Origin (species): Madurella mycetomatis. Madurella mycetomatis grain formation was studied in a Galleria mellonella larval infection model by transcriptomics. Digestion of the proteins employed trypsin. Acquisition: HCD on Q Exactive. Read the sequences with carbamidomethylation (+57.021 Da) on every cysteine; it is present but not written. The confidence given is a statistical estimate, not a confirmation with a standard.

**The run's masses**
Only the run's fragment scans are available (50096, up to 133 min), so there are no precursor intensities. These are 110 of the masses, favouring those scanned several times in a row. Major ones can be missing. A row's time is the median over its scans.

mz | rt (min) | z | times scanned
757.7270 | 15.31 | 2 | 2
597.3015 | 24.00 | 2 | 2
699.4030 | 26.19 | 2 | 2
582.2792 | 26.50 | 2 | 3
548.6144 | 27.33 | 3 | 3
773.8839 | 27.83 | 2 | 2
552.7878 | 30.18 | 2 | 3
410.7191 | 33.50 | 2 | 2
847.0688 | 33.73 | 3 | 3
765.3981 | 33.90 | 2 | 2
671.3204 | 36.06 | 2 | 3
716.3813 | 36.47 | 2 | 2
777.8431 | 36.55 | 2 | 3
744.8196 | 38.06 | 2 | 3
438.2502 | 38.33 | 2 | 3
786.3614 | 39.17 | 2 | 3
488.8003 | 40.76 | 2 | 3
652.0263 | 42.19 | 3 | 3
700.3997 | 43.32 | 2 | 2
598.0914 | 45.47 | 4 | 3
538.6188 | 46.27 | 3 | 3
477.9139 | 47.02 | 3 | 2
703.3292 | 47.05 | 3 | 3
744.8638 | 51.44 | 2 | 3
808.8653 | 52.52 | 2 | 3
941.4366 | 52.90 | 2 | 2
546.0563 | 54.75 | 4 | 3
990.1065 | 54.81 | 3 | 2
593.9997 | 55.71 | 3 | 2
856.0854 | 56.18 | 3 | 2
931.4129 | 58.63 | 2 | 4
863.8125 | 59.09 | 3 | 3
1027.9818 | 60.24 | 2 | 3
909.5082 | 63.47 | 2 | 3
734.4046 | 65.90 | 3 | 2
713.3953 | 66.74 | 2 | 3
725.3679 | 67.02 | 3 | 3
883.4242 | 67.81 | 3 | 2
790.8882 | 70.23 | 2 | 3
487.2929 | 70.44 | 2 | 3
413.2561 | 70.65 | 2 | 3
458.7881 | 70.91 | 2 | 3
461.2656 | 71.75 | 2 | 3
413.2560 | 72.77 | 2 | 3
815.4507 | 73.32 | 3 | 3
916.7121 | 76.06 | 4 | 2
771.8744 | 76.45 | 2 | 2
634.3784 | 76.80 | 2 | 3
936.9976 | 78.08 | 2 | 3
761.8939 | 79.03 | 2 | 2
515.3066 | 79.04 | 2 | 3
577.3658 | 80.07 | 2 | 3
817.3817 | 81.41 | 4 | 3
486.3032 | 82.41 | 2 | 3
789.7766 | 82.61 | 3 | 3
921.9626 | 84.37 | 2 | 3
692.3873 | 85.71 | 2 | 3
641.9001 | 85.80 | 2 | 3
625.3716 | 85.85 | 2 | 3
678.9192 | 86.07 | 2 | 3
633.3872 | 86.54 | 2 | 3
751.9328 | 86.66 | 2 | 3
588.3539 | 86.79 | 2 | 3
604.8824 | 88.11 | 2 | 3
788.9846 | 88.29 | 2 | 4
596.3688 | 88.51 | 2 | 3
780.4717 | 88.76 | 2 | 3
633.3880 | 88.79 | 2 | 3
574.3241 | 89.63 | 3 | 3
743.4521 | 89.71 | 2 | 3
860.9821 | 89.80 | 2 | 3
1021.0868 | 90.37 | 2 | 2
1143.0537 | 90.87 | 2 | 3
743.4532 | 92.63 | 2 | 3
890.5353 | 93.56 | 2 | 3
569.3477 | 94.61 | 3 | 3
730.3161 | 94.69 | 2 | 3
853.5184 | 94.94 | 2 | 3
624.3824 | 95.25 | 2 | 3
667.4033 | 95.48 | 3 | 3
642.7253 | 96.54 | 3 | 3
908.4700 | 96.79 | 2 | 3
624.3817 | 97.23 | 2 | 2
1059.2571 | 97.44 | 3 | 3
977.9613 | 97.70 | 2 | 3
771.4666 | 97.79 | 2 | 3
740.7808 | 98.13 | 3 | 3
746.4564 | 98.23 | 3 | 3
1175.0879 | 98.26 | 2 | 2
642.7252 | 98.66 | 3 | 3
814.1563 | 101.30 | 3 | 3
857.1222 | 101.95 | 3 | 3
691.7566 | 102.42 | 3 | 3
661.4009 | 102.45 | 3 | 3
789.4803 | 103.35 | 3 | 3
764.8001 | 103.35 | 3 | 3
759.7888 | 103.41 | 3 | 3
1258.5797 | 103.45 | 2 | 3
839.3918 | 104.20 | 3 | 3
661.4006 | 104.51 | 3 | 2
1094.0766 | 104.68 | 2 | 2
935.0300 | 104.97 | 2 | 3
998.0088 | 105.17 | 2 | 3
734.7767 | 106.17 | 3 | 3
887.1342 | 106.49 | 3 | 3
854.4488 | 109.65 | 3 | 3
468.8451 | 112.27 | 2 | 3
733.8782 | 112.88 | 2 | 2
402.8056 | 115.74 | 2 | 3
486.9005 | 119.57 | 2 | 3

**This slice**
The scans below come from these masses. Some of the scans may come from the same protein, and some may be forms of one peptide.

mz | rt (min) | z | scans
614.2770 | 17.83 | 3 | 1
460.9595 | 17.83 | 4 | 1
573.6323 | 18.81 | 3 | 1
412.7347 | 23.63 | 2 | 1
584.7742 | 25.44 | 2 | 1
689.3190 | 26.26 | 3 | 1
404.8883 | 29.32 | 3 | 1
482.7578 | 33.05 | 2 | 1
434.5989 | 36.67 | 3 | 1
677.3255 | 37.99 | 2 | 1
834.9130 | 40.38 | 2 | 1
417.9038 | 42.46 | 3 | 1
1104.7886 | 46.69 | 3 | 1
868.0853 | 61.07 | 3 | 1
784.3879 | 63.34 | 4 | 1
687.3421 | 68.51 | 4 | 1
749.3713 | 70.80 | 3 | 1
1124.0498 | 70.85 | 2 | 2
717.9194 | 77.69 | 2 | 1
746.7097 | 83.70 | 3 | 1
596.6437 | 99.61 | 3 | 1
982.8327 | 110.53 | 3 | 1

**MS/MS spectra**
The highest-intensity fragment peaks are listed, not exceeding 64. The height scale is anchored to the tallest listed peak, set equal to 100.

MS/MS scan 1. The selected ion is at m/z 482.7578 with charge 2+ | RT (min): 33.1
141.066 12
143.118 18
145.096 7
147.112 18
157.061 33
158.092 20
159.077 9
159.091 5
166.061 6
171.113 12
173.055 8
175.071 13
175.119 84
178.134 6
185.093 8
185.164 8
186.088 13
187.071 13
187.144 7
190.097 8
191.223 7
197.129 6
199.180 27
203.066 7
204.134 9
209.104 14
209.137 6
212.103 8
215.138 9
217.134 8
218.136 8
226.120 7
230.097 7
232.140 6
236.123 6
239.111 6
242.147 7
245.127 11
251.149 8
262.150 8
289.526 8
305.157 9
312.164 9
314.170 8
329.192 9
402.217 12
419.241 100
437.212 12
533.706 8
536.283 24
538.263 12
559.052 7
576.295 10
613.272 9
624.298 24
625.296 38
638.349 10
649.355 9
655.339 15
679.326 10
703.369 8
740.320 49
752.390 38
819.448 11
Call: no confident match

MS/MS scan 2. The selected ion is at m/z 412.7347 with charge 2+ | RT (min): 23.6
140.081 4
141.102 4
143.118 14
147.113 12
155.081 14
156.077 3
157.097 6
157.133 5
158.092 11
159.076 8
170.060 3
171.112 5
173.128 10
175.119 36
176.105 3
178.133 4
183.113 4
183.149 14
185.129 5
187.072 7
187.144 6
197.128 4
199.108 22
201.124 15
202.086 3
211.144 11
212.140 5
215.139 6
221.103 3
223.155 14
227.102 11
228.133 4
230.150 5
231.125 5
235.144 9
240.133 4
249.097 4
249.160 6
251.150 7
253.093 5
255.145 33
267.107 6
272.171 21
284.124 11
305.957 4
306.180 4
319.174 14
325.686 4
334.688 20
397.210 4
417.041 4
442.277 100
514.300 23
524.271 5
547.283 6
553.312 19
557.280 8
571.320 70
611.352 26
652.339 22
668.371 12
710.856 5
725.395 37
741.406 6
Call: VGPEGLPR, probability 99%
Source protein: Beta-lactamase-like protein (MMYC01_202075, A0A175WB88)
Annotation:
175.12  y1
272.17  y2
442.28  y4
571.32  y5
668.37  y6
334.69  y6^2
725.40  y7
157.10  b2
158.09  y1-NH3
255.15  y2-NH3
553.31  y5-H2O
325.69  y6-H2O^2
143.12  GL-CO internal
155.08  GP internal
159.08  EG-CO internal
171.11  GL internal
183.15  LP-CO internal
187.07  EG internal
199.11  PE-CO internal
211.14  LP internal
227.10  PE internal
284.12  GPE internal
397.21  PEGL internal

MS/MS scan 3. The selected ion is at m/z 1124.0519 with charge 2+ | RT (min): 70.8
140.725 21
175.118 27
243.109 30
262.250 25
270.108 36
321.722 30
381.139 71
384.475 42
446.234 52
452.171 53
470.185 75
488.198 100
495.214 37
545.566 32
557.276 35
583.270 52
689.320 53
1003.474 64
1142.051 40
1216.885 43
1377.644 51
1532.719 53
Call: EGETAIIGVMIESNINEGNQK with an M+1 precursor, probability 90%
Source protein: Phospho-2-dehydro-3-deoxyheptonate aldolase (MMYC01_209645, A0A175VQ54)
Annotation:
446.23  y4
689.32  y6
1003.47  y9
1532.72  y14
488.20  b5
470.19  b5-H2O
583.27  b6-H2O
243.11  NQ internal

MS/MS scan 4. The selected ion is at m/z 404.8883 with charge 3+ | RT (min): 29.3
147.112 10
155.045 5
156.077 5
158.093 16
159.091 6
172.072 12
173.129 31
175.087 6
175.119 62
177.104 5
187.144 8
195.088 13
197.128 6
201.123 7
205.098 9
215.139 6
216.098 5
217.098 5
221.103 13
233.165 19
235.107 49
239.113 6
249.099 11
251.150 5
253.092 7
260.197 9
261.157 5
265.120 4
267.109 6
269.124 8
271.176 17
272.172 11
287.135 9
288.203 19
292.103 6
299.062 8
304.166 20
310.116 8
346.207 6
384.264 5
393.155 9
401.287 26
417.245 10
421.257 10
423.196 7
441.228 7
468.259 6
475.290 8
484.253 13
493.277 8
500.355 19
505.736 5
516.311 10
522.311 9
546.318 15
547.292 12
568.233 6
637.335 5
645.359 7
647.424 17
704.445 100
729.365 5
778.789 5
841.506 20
Call: AGNEHGFVILR, probability 99%
Source protein: Phospho-2-dehydro-3-deoxyheptonate aldolase (MMYC01_209645, A0A175VQ54)
Annotation:
175.12  y1
288.20  y2
401.29  y3
500.36  y4
647.42  y5
704.45  y6
841.51  y7
421.26  y7^2
158.09  y1-NH3
271.18  y2-NH3
384.26  y3-NH3
304.17  GFV internal
441.23  HGFV internal

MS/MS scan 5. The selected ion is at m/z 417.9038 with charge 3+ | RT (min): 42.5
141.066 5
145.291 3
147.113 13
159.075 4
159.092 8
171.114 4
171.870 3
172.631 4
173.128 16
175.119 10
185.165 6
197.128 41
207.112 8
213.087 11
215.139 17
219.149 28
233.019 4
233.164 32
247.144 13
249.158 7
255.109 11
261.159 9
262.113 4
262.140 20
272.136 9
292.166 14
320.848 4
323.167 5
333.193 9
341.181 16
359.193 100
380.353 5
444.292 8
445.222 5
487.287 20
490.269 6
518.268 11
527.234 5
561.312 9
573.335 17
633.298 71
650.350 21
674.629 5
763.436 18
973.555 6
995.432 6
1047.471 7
Call: ELVFLYKPDK, probability 99%
Source protein: Beta-lactamase-like protein (MMYC01_202075, A0A175WB88)
Annotation:
147.11  y1
262.14  y2
359.19  y3
487.29  y4
650.35  y5
763.44  y6
341.18  y3-H2O
215.14  a2

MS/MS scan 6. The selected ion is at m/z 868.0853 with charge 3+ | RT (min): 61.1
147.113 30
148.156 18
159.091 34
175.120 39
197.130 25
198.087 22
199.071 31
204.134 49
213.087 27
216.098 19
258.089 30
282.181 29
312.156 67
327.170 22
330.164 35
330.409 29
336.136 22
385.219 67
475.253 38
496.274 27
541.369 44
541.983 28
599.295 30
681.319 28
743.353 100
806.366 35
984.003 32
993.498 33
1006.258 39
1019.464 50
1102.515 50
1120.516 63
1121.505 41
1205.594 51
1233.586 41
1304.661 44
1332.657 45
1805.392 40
Call: RIDGWDFETIVPCHGETIVGDGK with an M+1 precursor, probability 90%
Source protein: Beta-lactamase-like protein (MMYC01_202075, A0A175WB88)
Annotation:
147.11  y1
204.13  y2
475.25  y5
385.22  b3
743.35  b6
1019.46  b8
1120.52  b9
1233.59  b10
1332.66  b11
1102.52  b9-H2O
1205.59  a10
1304.66  a11
159.09  imm. W

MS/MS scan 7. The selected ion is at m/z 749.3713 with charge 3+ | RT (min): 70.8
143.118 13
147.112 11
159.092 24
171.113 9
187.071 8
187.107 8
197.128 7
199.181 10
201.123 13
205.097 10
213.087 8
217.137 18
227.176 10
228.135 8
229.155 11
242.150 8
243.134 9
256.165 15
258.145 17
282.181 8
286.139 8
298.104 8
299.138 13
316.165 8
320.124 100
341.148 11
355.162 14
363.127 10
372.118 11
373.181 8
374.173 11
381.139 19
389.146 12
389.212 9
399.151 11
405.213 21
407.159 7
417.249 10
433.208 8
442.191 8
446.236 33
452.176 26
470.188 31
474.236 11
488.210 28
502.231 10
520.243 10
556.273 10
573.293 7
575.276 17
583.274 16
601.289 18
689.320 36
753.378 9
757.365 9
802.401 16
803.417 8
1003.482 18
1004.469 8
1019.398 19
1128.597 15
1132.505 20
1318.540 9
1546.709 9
Call: EGETAIIGVMIESNINEGNQK, probability 99%
Source protein: Phospho-2-dehydro-3-deoxyheptonate aldolase (MMYC01_209645, A0A175VQ54)
Annotation:
147.11  y1
389.21  y3
446.24  y4
575.28  y5
689.32  y6
802.40  y7
1003.48  y9
1132.51  y10
187.07  b2
601.29  b6
258.15  y2-NH3
298.10  b3-H2O
399.15  b4-H2O
470.19  b5-H2O
583.27  b6-H2O
753.38  b8-H2O
374.17  MIE internal

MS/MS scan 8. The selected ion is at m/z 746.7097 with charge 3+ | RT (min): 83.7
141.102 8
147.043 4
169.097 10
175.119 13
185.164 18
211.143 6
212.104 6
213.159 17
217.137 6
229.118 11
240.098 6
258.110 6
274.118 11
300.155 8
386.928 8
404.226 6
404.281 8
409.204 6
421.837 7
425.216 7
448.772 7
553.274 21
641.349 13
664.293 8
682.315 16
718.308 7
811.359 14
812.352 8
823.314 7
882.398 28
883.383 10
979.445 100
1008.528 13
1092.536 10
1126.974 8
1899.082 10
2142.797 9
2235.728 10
Call: VLIEADLMFNLPAEEQYSR, probability 99%
Source protein: Beta-lactamase-like protein (MMYC01_202075, A0A175WB88)
Annotation:
175.12  y1
425.22  y3
553.27  y4
682.32  y5
811.36  y6
882.40  y7
979.45  y8
1092.54  y9
213.16  b2
641.35  b6
185.16  a2
141.10  PA-CO internal
169.10  PA internal
211.14  LP internal
229.12  DL internal
240.10  EQ-H2O internal
258.11  EQ internal
300.16  ADL internal
718.31  PAEEQY internal

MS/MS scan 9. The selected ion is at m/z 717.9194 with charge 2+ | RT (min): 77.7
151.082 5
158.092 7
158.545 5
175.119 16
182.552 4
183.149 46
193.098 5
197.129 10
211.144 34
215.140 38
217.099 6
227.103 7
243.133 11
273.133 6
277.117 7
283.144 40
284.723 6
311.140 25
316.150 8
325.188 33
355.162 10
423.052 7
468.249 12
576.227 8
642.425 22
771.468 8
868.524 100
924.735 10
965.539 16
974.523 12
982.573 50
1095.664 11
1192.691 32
Call: ELPLNPEQLLLR, probability 99%
Source protein: Phospholipid-transporting ATPase (MMYC01_202715, A0A175WD28)
Annotation:
175.12  y1
642.43  y5
771.47  y6
868.52  y7
982.57  y8
1095.66  y9
1192.69  y10
243.13  b2
158.09  y1-NH3
965.54  y8-NH3
215.14  a2
183.15  LP-CO internal
211.14  LP internal
227.10  PE internal
325.19  PLN internal
355.16  PEQ internal

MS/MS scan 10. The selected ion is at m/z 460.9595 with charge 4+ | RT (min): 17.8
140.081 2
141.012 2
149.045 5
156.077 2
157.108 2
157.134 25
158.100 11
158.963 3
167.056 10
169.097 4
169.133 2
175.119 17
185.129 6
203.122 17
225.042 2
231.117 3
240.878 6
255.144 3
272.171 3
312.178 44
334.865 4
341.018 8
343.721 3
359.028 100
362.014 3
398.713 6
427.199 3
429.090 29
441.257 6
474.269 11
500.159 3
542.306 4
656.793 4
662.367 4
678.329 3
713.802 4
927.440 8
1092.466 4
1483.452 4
Call: AIMVDCSHGNSNKDHR, probability 90%
Source protein: Phospho-2-dehydro-3-deoxyheptonate aldolase (MMYC01_209645, A0A175VQ54)
Annotation:
175.12  y1
312.18  y2
927.44  y8
713.80  y12^2
185.13  b2
157.11  y1-H2O
157.13  a2
500.16  DCSH internal

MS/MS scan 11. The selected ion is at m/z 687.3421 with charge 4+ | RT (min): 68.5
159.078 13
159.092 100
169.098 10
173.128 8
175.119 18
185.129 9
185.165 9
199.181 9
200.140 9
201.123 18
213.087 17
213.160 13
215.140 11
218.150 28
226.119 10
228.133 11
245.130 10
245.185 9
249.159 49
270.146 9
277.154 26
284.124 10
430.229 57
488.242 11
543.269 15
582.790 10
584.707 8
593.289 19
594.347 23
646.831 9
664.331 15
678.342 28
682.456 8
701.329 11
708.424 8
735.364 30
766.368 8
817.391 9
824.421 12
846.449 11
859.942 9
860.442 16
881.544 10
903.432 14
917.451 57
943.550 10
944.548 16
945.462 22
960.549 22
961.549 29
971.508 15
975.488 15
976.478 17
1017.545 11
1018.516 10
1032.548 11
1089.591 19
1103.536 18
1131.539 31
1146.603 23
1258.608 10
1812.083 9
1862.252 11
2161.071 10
Call: YIVATDIEHHIFVSEWAAAYPDAK, probability 90%
Source protein: Beta-lactamase-like protein (MMYC01_202075, A0A175WB88)
Annotation:
218.15  y2
430.23  y4
593.29  y5
664.33  y6
735.36  y7
277.15  b2
646.83  b11^2
200.14  y2-H2O
201.12  y2-NH3
249.16  a2
284.12  PDA internal
159.09  imm. W

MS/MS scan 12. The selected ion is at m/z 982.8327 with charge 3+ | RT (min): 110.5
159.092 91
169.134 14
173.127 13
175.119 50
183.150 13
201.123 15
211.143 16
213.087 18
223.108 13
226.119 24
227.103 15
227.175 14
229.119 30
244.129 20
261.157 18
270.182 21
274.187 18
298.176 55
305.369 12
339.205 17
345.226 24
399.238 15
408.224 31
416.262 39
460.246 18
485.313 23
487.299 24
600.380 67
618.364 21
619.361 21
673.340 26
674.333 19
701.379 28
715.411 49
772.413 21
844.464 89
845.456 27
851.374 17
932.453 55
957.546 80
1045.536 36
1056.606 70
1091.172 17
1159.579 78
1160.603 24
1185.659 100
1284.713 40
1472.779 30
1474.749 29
Call: KGVSITDACINWESTVEVLEDLAAAVR, probability 99%
Source protein: Phospho-2-dehydro-3-deoxyheptonate aldolase (MMYC01_209645, A0A175VQ54)
Annotation:
175.12  y1
274.19  y2
345.23  y3
416.26  y4
487.30  y5
600.38  y6
715.41  y7
844.46  y8
957.55  y9
1056.61  y10
1185.66  y11
1284.71  y12
1472.78  y14
485.31  b5
701.38  b7
772.41  b8
932.45  b9
1045.54  b10
1159.58  b11
673.34  b12^2
399.24  y4-NH3
173.13  SI-CO internal
201.12  SI internal
226.12  GVS-H2O internal
229.12  VE internal
244.13  GVS internal
159.09  imm. W

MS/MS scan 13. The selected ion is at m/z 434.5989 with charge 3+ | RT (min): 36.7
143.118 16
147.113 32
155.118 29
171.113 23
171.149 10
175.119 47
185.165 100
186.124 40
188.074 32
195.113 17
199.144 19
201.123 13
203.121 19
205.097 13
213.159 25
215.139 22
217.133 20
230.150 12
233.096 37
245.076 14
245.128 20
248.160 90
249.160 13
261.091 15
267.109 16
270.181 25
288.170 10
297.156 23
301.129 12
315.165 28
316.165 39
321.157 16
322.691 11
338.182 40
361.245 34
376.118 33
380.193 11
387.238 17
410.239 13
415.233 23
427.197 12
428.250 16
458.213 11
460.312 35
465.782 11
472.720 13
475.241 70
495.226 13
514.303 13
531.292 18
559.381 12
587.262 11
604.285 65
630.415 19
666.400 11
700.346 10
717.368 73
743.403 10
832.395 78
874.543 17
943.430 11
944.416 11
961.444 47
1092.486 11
Call: IGKEPFAVVITK, probability 99%
Source protein: Beta-lactamase-like protein (MMYC01_202075, A0A175WB88)
Annotation:
147.11  y1
248.16  y2
361.25  y3
460.31  y4
559.38  y5
630.42  y6
874.54  y8
171.11  b2
428.25  b4
743.40  b7
230.15  y2-H2O
410.24  b4-H2O
143.12  a2
270.18  AVV internal
297.16  GKE-H2O internal
315.17  GKE internal
316.17  PFA internal
415.23  PFAV internal
514.30  PFAVV internal
Likely also present: LVMEDIEHYR (3+), giving y1 175.12, b2 213.16, y2 338.18, y3 475.24, y4 604.29, y5 717.37, y6 832.40

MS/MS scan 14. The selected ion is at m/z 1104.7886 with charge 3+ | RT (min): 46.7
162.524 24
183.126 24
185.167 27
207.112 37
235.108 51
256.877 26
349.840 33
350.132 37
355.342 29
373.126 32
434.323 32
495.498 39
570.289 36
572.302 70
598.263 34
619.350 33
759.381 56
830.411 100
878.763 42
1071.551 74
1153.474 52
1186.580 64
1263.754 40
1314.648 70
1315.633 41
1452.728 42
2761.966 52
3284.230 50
Call: YADDFDDYPDDGGSYYHQDGAIAGGGPSSAAR with an M+2 precursor, probability 60%
Source protein: Phospholipid-transporting ATPase (MMYC01_202715, A0A175WD28), if the peptide is right
Annotation:
759.38  y9
830.41  y10
1071.55  y13
1186.58  y14
1314.65  y15
235.11  b2
350.13  b3
207.11  a2

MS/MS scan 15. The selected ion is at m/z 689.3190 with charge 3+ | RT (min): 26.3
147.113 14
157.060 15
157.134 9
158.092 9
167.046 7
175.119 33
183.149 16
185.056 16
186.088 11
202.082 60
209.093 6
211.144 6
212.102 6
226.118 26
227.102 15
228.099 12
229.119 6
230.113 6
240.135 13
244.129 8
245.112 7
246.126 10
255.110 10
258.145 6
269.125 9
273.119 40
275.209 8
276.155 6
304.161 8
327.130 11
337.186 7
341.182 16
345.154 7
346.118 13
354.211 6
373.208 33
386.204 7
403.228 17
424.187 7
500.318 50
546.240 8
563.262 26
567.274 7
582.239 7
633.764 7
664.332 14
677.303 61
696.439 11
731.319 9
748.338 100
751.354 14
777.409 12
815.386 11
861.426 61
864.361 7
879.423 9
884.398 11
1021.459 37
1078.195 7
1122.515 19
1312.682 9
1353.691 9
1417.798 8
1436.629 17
Call: SNALDKGEQTCLANCVER with an M+1 precursor, probability 99%
Source protein: Mitochondrial import inner membrane translocase subunit (MMYC01_203710, A0A175W7J2)
Annotation:
175.12  y1
304.16  y2
403.23  y3
563.26  y4
677.30  y5
748.34  y6
861.43  y7
1021.46  y8
1122.52  y9
1436.63  y12
202.08  b2
273.12  b3
386.20  b4
815.39  b8
158.09  y1-NH3
546.24  y4-NH3
731.32  y6-NH3
185.06  b2-NH3
255.11  b3-H2O
186.09  NA internal
212.10  QT-H2O internal
229.12  LD internal
230.11  QT internal
244.13  DK internal
346.12  ANC internal

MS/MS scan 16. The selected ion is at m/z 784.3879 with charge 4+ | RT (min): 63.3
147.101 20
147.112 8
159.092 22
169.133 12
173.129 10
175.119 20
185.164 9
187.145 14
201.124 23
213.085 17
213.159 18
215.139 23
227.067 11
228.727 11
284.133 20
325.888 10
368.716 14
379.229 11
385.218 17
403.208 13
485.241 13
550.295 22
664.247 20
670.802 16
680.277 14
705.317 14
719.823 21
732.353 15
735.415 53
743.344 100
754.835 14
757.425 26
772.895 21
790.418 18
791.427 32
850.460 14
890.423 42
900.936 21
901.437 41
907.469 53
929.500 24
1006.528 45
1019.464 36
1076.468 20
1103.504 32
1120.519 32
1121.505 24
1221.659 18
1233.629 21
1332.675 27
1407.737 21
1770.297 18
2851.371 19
Call: RIDGWDFETIVPCHGETIVGDGKEVFR with an M+2 precursor, probability 90%
Source protein: Beta-lactamase-like protein (MMYC01_202075, A0A175WB88)
Annotation:
175.12  y1
550.30  y4
735.42  y6
907.47  y8
1006.53  y9
900.94  y16^2
385.22  b3
743.34  b6
890.42  b7
1019.46  b8
1120.52  b9
1332.68  b11
185.16  IV-CO internal
187.15  TI-CO internal
213.16  IV internal
215.14  TI internal
159.09  imm. W
901.44  y16^2 isotope

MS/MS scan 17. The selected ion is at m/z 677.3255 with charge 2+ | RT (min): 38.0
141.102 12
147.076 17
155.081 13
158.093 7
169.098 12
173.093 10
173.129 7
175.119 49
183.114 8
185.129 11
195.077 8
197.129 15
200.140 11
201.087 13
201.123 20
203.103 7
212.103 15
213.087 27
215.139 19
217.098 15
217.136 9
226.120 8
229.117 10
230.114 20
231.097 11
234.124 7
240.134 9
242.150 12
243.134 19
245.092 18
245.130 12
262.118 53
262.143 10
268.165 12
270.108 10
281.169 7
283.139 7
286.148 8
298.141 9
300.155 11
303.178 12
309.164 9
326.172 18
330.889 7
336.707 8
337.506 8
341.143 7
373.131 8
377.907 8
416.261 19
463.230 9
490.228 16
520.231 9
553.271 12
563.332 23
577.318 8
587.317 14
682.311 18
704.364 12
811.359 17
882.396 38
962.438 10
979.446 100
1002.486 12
Compared with scan 8, the neutral mass is about 884.47 Da lighter. Shared peaks include that scan's y1, y4, y5, y6, y7 and y8.
Call: FNLPAEEQYSR, probability 99%
Source protein: Beta-lactamase-like protein (MMYC01_202075, A0A175WB88)
Annotation:
175.12  y1
553.27  y4
682.31  y5
811.36  y6
882.40  y7
979.45  y8
490.23  y8^2
262.12  b2
158.09  y1-NH3
245.09  b2-NH3
234.12  a2
298.14  PAE internal

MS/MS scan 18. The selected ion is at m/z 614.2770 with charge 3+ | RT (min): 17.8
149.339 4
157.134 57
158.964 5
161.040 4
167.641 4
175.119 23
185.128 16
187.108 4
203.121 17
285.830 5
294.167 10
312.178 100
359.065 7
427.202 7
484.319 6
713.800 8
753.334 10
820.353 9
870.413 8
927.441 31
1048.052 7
Same neutral mass as scan 10, in a different charge state and at about the same time. The peaks in common include scan 10's b2, y1, y2, y8 and y12^2.
Call: AIMVDCSHGNSNKDHR, probability 90%
Source protein: Phospho-2-dehydro-3-deoxyheptonate aldolase (MMYC01_209645, A0A175VQ54)
Annotation:
175.12  y1
312.18  y2
427.20  y3
870.41  y7
927.44  y8
713.80  y12^2
185.13  b2
294.17  y2-H2O
157.13  a2

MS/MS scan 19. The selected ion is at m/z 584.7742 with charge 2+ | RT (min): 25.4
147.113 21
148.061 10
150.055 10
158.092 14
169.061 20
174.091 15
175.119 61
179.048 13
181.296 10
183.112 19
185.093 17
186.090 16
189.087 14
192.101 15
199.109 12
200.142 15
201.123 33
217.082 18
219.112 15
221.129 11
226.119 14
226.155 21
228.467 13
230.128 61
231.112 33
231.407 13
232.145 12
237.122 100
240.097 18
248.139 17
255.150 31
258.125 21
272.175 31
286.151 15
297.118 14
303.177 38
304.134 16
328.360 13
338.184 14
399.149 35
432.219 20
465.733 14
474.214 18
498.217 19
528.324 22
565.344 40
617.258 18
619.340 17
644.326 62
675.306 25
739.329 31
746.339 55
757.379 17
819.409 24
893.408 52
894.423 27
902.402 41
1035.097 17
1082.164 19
Call: QFFANEEQR, probability 90%
Source protein: Mitochondrial import inner membrane translocase subunit (MMYC01_203710, A0A175W7J2)
Annotation:
175.12  y1
303.18  y2
432.22  y3
675.31  y5
746.34  y6
893.41  y7
158.09  y1-NH3
286.15  y2-NH3
258.13  b2-H2O
248.14  a2

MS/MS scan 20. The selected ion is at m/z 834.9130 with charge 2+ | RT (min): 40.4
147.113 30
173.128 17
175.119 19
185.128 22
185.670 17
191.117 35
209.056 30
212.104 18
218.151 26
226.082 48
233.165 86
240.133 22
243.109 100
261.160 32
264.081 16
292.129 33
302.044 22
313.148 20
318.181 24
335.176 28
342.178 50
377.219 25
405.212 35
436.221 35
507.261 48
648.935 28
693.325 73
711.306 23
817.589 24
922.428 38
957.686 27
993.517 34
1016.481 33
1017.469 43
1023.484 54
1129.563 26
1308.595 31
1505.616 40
Call: LFGSLQTTQGEATGMK, probability 99%
Source protein: Beta-lactamase-like protein (MMYC01_202075, A0A175WB88)
Annotation:
147.11  y1
335.18  y3
436.22  y4
507.26  y5
693.33  y7
922.43  y9
1023.48  y10
261.16  b2
318.18  b3
405.21  b4
233.17  a2
377.22  a4
292.13  FGS internal

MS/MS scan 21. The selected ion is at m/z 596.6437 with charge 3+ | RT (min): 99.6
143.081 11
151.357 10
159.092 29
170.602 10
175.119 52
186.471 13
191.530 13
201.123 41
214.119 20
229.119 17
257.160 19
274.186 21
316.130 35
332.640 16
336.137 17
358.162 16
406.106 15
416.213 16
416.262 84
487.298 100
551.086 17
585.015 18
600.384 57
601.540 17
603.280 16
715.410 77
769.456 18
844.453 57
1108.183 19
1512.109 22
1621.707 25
Relative to scan 12, the neutral mass is about 1158.57 Da lighter. Shared peaks include scan 12's y1, y2, y4, y5, y6, y7 and y8.
Call: WESTVEVLEDLAAAVR, probability 99%
Source protein: Phospho-2-dehydro-3-deoxyheptonate aldolase (MMYC01_209645, A0A175VQ54)
Annotation:
175.12  y1
274.19  y2
416.26  y4
487.30  y5
600.38  y6
715.41  y7
844.45  y8
316.13  b2
603.28  b5
257.16  y2-NH3
143.08  AA internal
201.12  TV internal
214.12  AAA internal
229.12  VE internal
358.16  LED internal
159.09  imm. W

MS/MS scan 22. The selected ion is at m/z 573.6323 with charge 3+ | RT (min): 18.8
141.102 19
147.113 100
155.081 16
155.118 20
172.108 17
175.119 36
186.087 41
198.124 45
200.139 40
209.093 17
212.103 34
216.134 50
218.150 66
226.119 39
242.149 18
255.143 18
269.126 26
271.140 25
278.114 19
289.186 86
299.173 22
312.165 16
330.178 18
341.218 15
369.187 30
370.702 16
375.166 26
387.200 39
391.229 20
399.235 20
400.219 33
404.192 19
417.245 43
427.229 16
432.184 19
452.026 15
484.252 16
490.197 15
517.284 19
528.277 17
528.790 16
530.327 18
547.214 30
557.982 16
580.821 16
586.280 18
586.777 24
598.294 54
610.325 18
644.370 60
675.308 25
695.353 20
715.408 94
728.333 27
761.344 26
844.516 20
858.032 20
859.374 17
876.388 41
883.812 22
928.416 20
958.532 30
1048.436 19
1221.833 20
Call: GGSKGPNYDKANIQAAK, probability 98%
Source protein: Phospho-2-dehydro-3-deoxyheptonate aldolase (MMYC01_209645, A0A175VQ54)
Annotation:
147.11  y1
218.15  y2
289.19  y3
417.25  y4
530.33  y5
644.37  y6
715.41  y7
958.53  y9
695.35  y13^2
330.18  b4
387.20  b5
484.25  b6
598.29  b7
761.34  b8
876.39  b9
200.14  y2-H2O
399.24  y4-H2O
400.22  y4-NH3
312.17  b4-H2O
369.19  b5-H2O
859.37  b9-NH3
586.28  b12-H2O^2
586.78  b12-NH3^2
155.08  GP internal
186.09  AN internal
198.12  SK-H2O internal
212.10  PN internal
216.13  SK internal
242.15  IQ internal
269.13  GPN internal
271.14  QAA internal
278.11  NY internal
299.17  ANI internal
375.17  PNY internal
427.23  ANIQ internal
490.20  PNYD internal

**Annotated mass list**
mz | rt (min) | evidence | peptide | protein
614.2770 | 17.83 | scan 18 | AIMVDCSHGNSNKDHR | Phospho-2-dehydro-3-deoxyheptonate aldolase (A0A175VQ54)
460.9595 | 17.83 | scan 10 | AIMVDCSHGNSNKDHR | Phospho-2-dehydro-3-deoxyheptonate aldolase (A0A175VQ54)
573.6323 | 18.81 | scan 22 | GGSKGPNYDKANIQAAK | Phospho-2-dehydro-3-deoxyheptonate aldolase (A0A175VQ54)
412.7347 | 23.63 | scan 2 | VGPEGLPR | Beta-lactamase-like protein (A0A175WB88)
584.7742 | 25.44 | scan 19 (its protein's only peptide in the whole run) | QFFANEEQR | Mitochondrial import inner membrane translocase subunit (A0A175W7J2) (rests on one peptide)
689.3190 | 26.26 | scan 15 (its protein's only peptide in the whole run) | SNALDKGEQTCLANCVER with an M+1 precursor | Mitochondrial import inner membrane translocase subunit (A0A175W7J2) (rests on one peptide)
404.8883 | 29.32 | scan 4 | AGNEHGFVILR | Phospho-2-dehydro-3-deoxyheptonate aldolase (A0A175VQ54)
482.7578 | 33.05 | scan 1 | unlabelled | -
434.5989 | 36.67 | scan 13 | IGKEPFAVVITK | Beta-lactamase-like protein (A0A175WB88)
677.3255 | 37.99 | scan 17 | FNLPAEEQYSR | Beta-lactamase-like protein (A0A175WB88)
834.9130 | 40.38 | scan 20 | LFGSLQTTQGEATGMK | Beta-lactamase-like protein (A0A175WB88)
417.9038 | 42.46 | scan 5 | ELVFLYKPDK | Beta-lactamase-like protein (A0A175WB88)
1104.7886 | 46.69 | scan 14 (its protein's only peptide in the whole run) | YADDFDDYPDDGGSYYHQDGAIAGGGPSSAAR with an M+2 precursor (uncertain) | Phospholipid-transporting ATPase (A0A175WD28), if the peptide is right (rests on one peptide)
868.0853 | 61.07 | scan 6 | RIDGWDFETIVPCHGETIVGDGK with an M+1 precursor | Beta-lactamase-like protein (A0A175WB88)
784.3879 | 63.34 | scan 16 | RIDGWDFETIVPCHGETIVGDGKEVFR with an M+2 precursor | Beta-lactamase-like protein (A0A175WB88)
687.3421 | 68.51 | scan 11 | YIVATDIEHHIFVSEWAAAYPDAK | Beta-lactamase-like protein (A0A175WB88)
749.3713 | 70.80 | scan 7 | EGETAIIGVMIESNINEGNQK | Phospho-2-dehydro-3-deoxyheptonate aldolase (A0A175VQ54)
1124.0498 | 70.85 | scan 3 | EGETAIIGVMIESNINEGNQK with an M+1 precursor | Phospho-2-dehydro-3-deoxyheptonate aldolase (A0A175VQ54)
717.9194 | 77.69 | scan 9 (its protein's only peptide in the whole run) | ELPLNPEQLLLR | Phospholipid-transporting ATPase (A0A175WD28) (rests on one peptide)
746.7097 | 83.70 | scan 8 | VLIEADLMFNLPAEEQYSR | Beta-lactamase-like protein (A0A175WB88)
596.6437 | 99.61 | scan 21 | WESTVEVLEDLAAAVR | Phospho-2-dehydro-3-deoxyheptonate aldolase (A0A175VQ54)
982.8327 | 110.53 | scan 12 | KGVSITDACINWESTVEVLEDLAAAVR | Phospho-2-dehydro-3-deoxyheptonate aldolase (A0A175VQ54)

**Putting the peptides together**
- Scans 2, 5, 6, 8, 11, 13, 16, 17 and 20: 9 peptides of Beta-lactamase-like protein (MMYC01_202075, A0A175WB88). These scans cover residues 77-100, 102-109, 120-131, 162-190, 205-220 and 241-267 of its 276 residues.
- Scans 3, 4, 7, 10, 12, 18, 21 and 22: 6 peptides of Phospho-2-dehydro-3-deoxyheptonate aldolase (MMYC01_209645, A0A175VQ54). These scans cover residues 230-257, 268-283, 298-318 and 329-355 of its 378 residues.
- Scans 15 and 19: 2 peptides of Mitochondrial import inner membrane translocase subunit (MMYC01_203710, A0A175W7J2). These scans cover residues 27-35 and 60-77 of its 94 residues.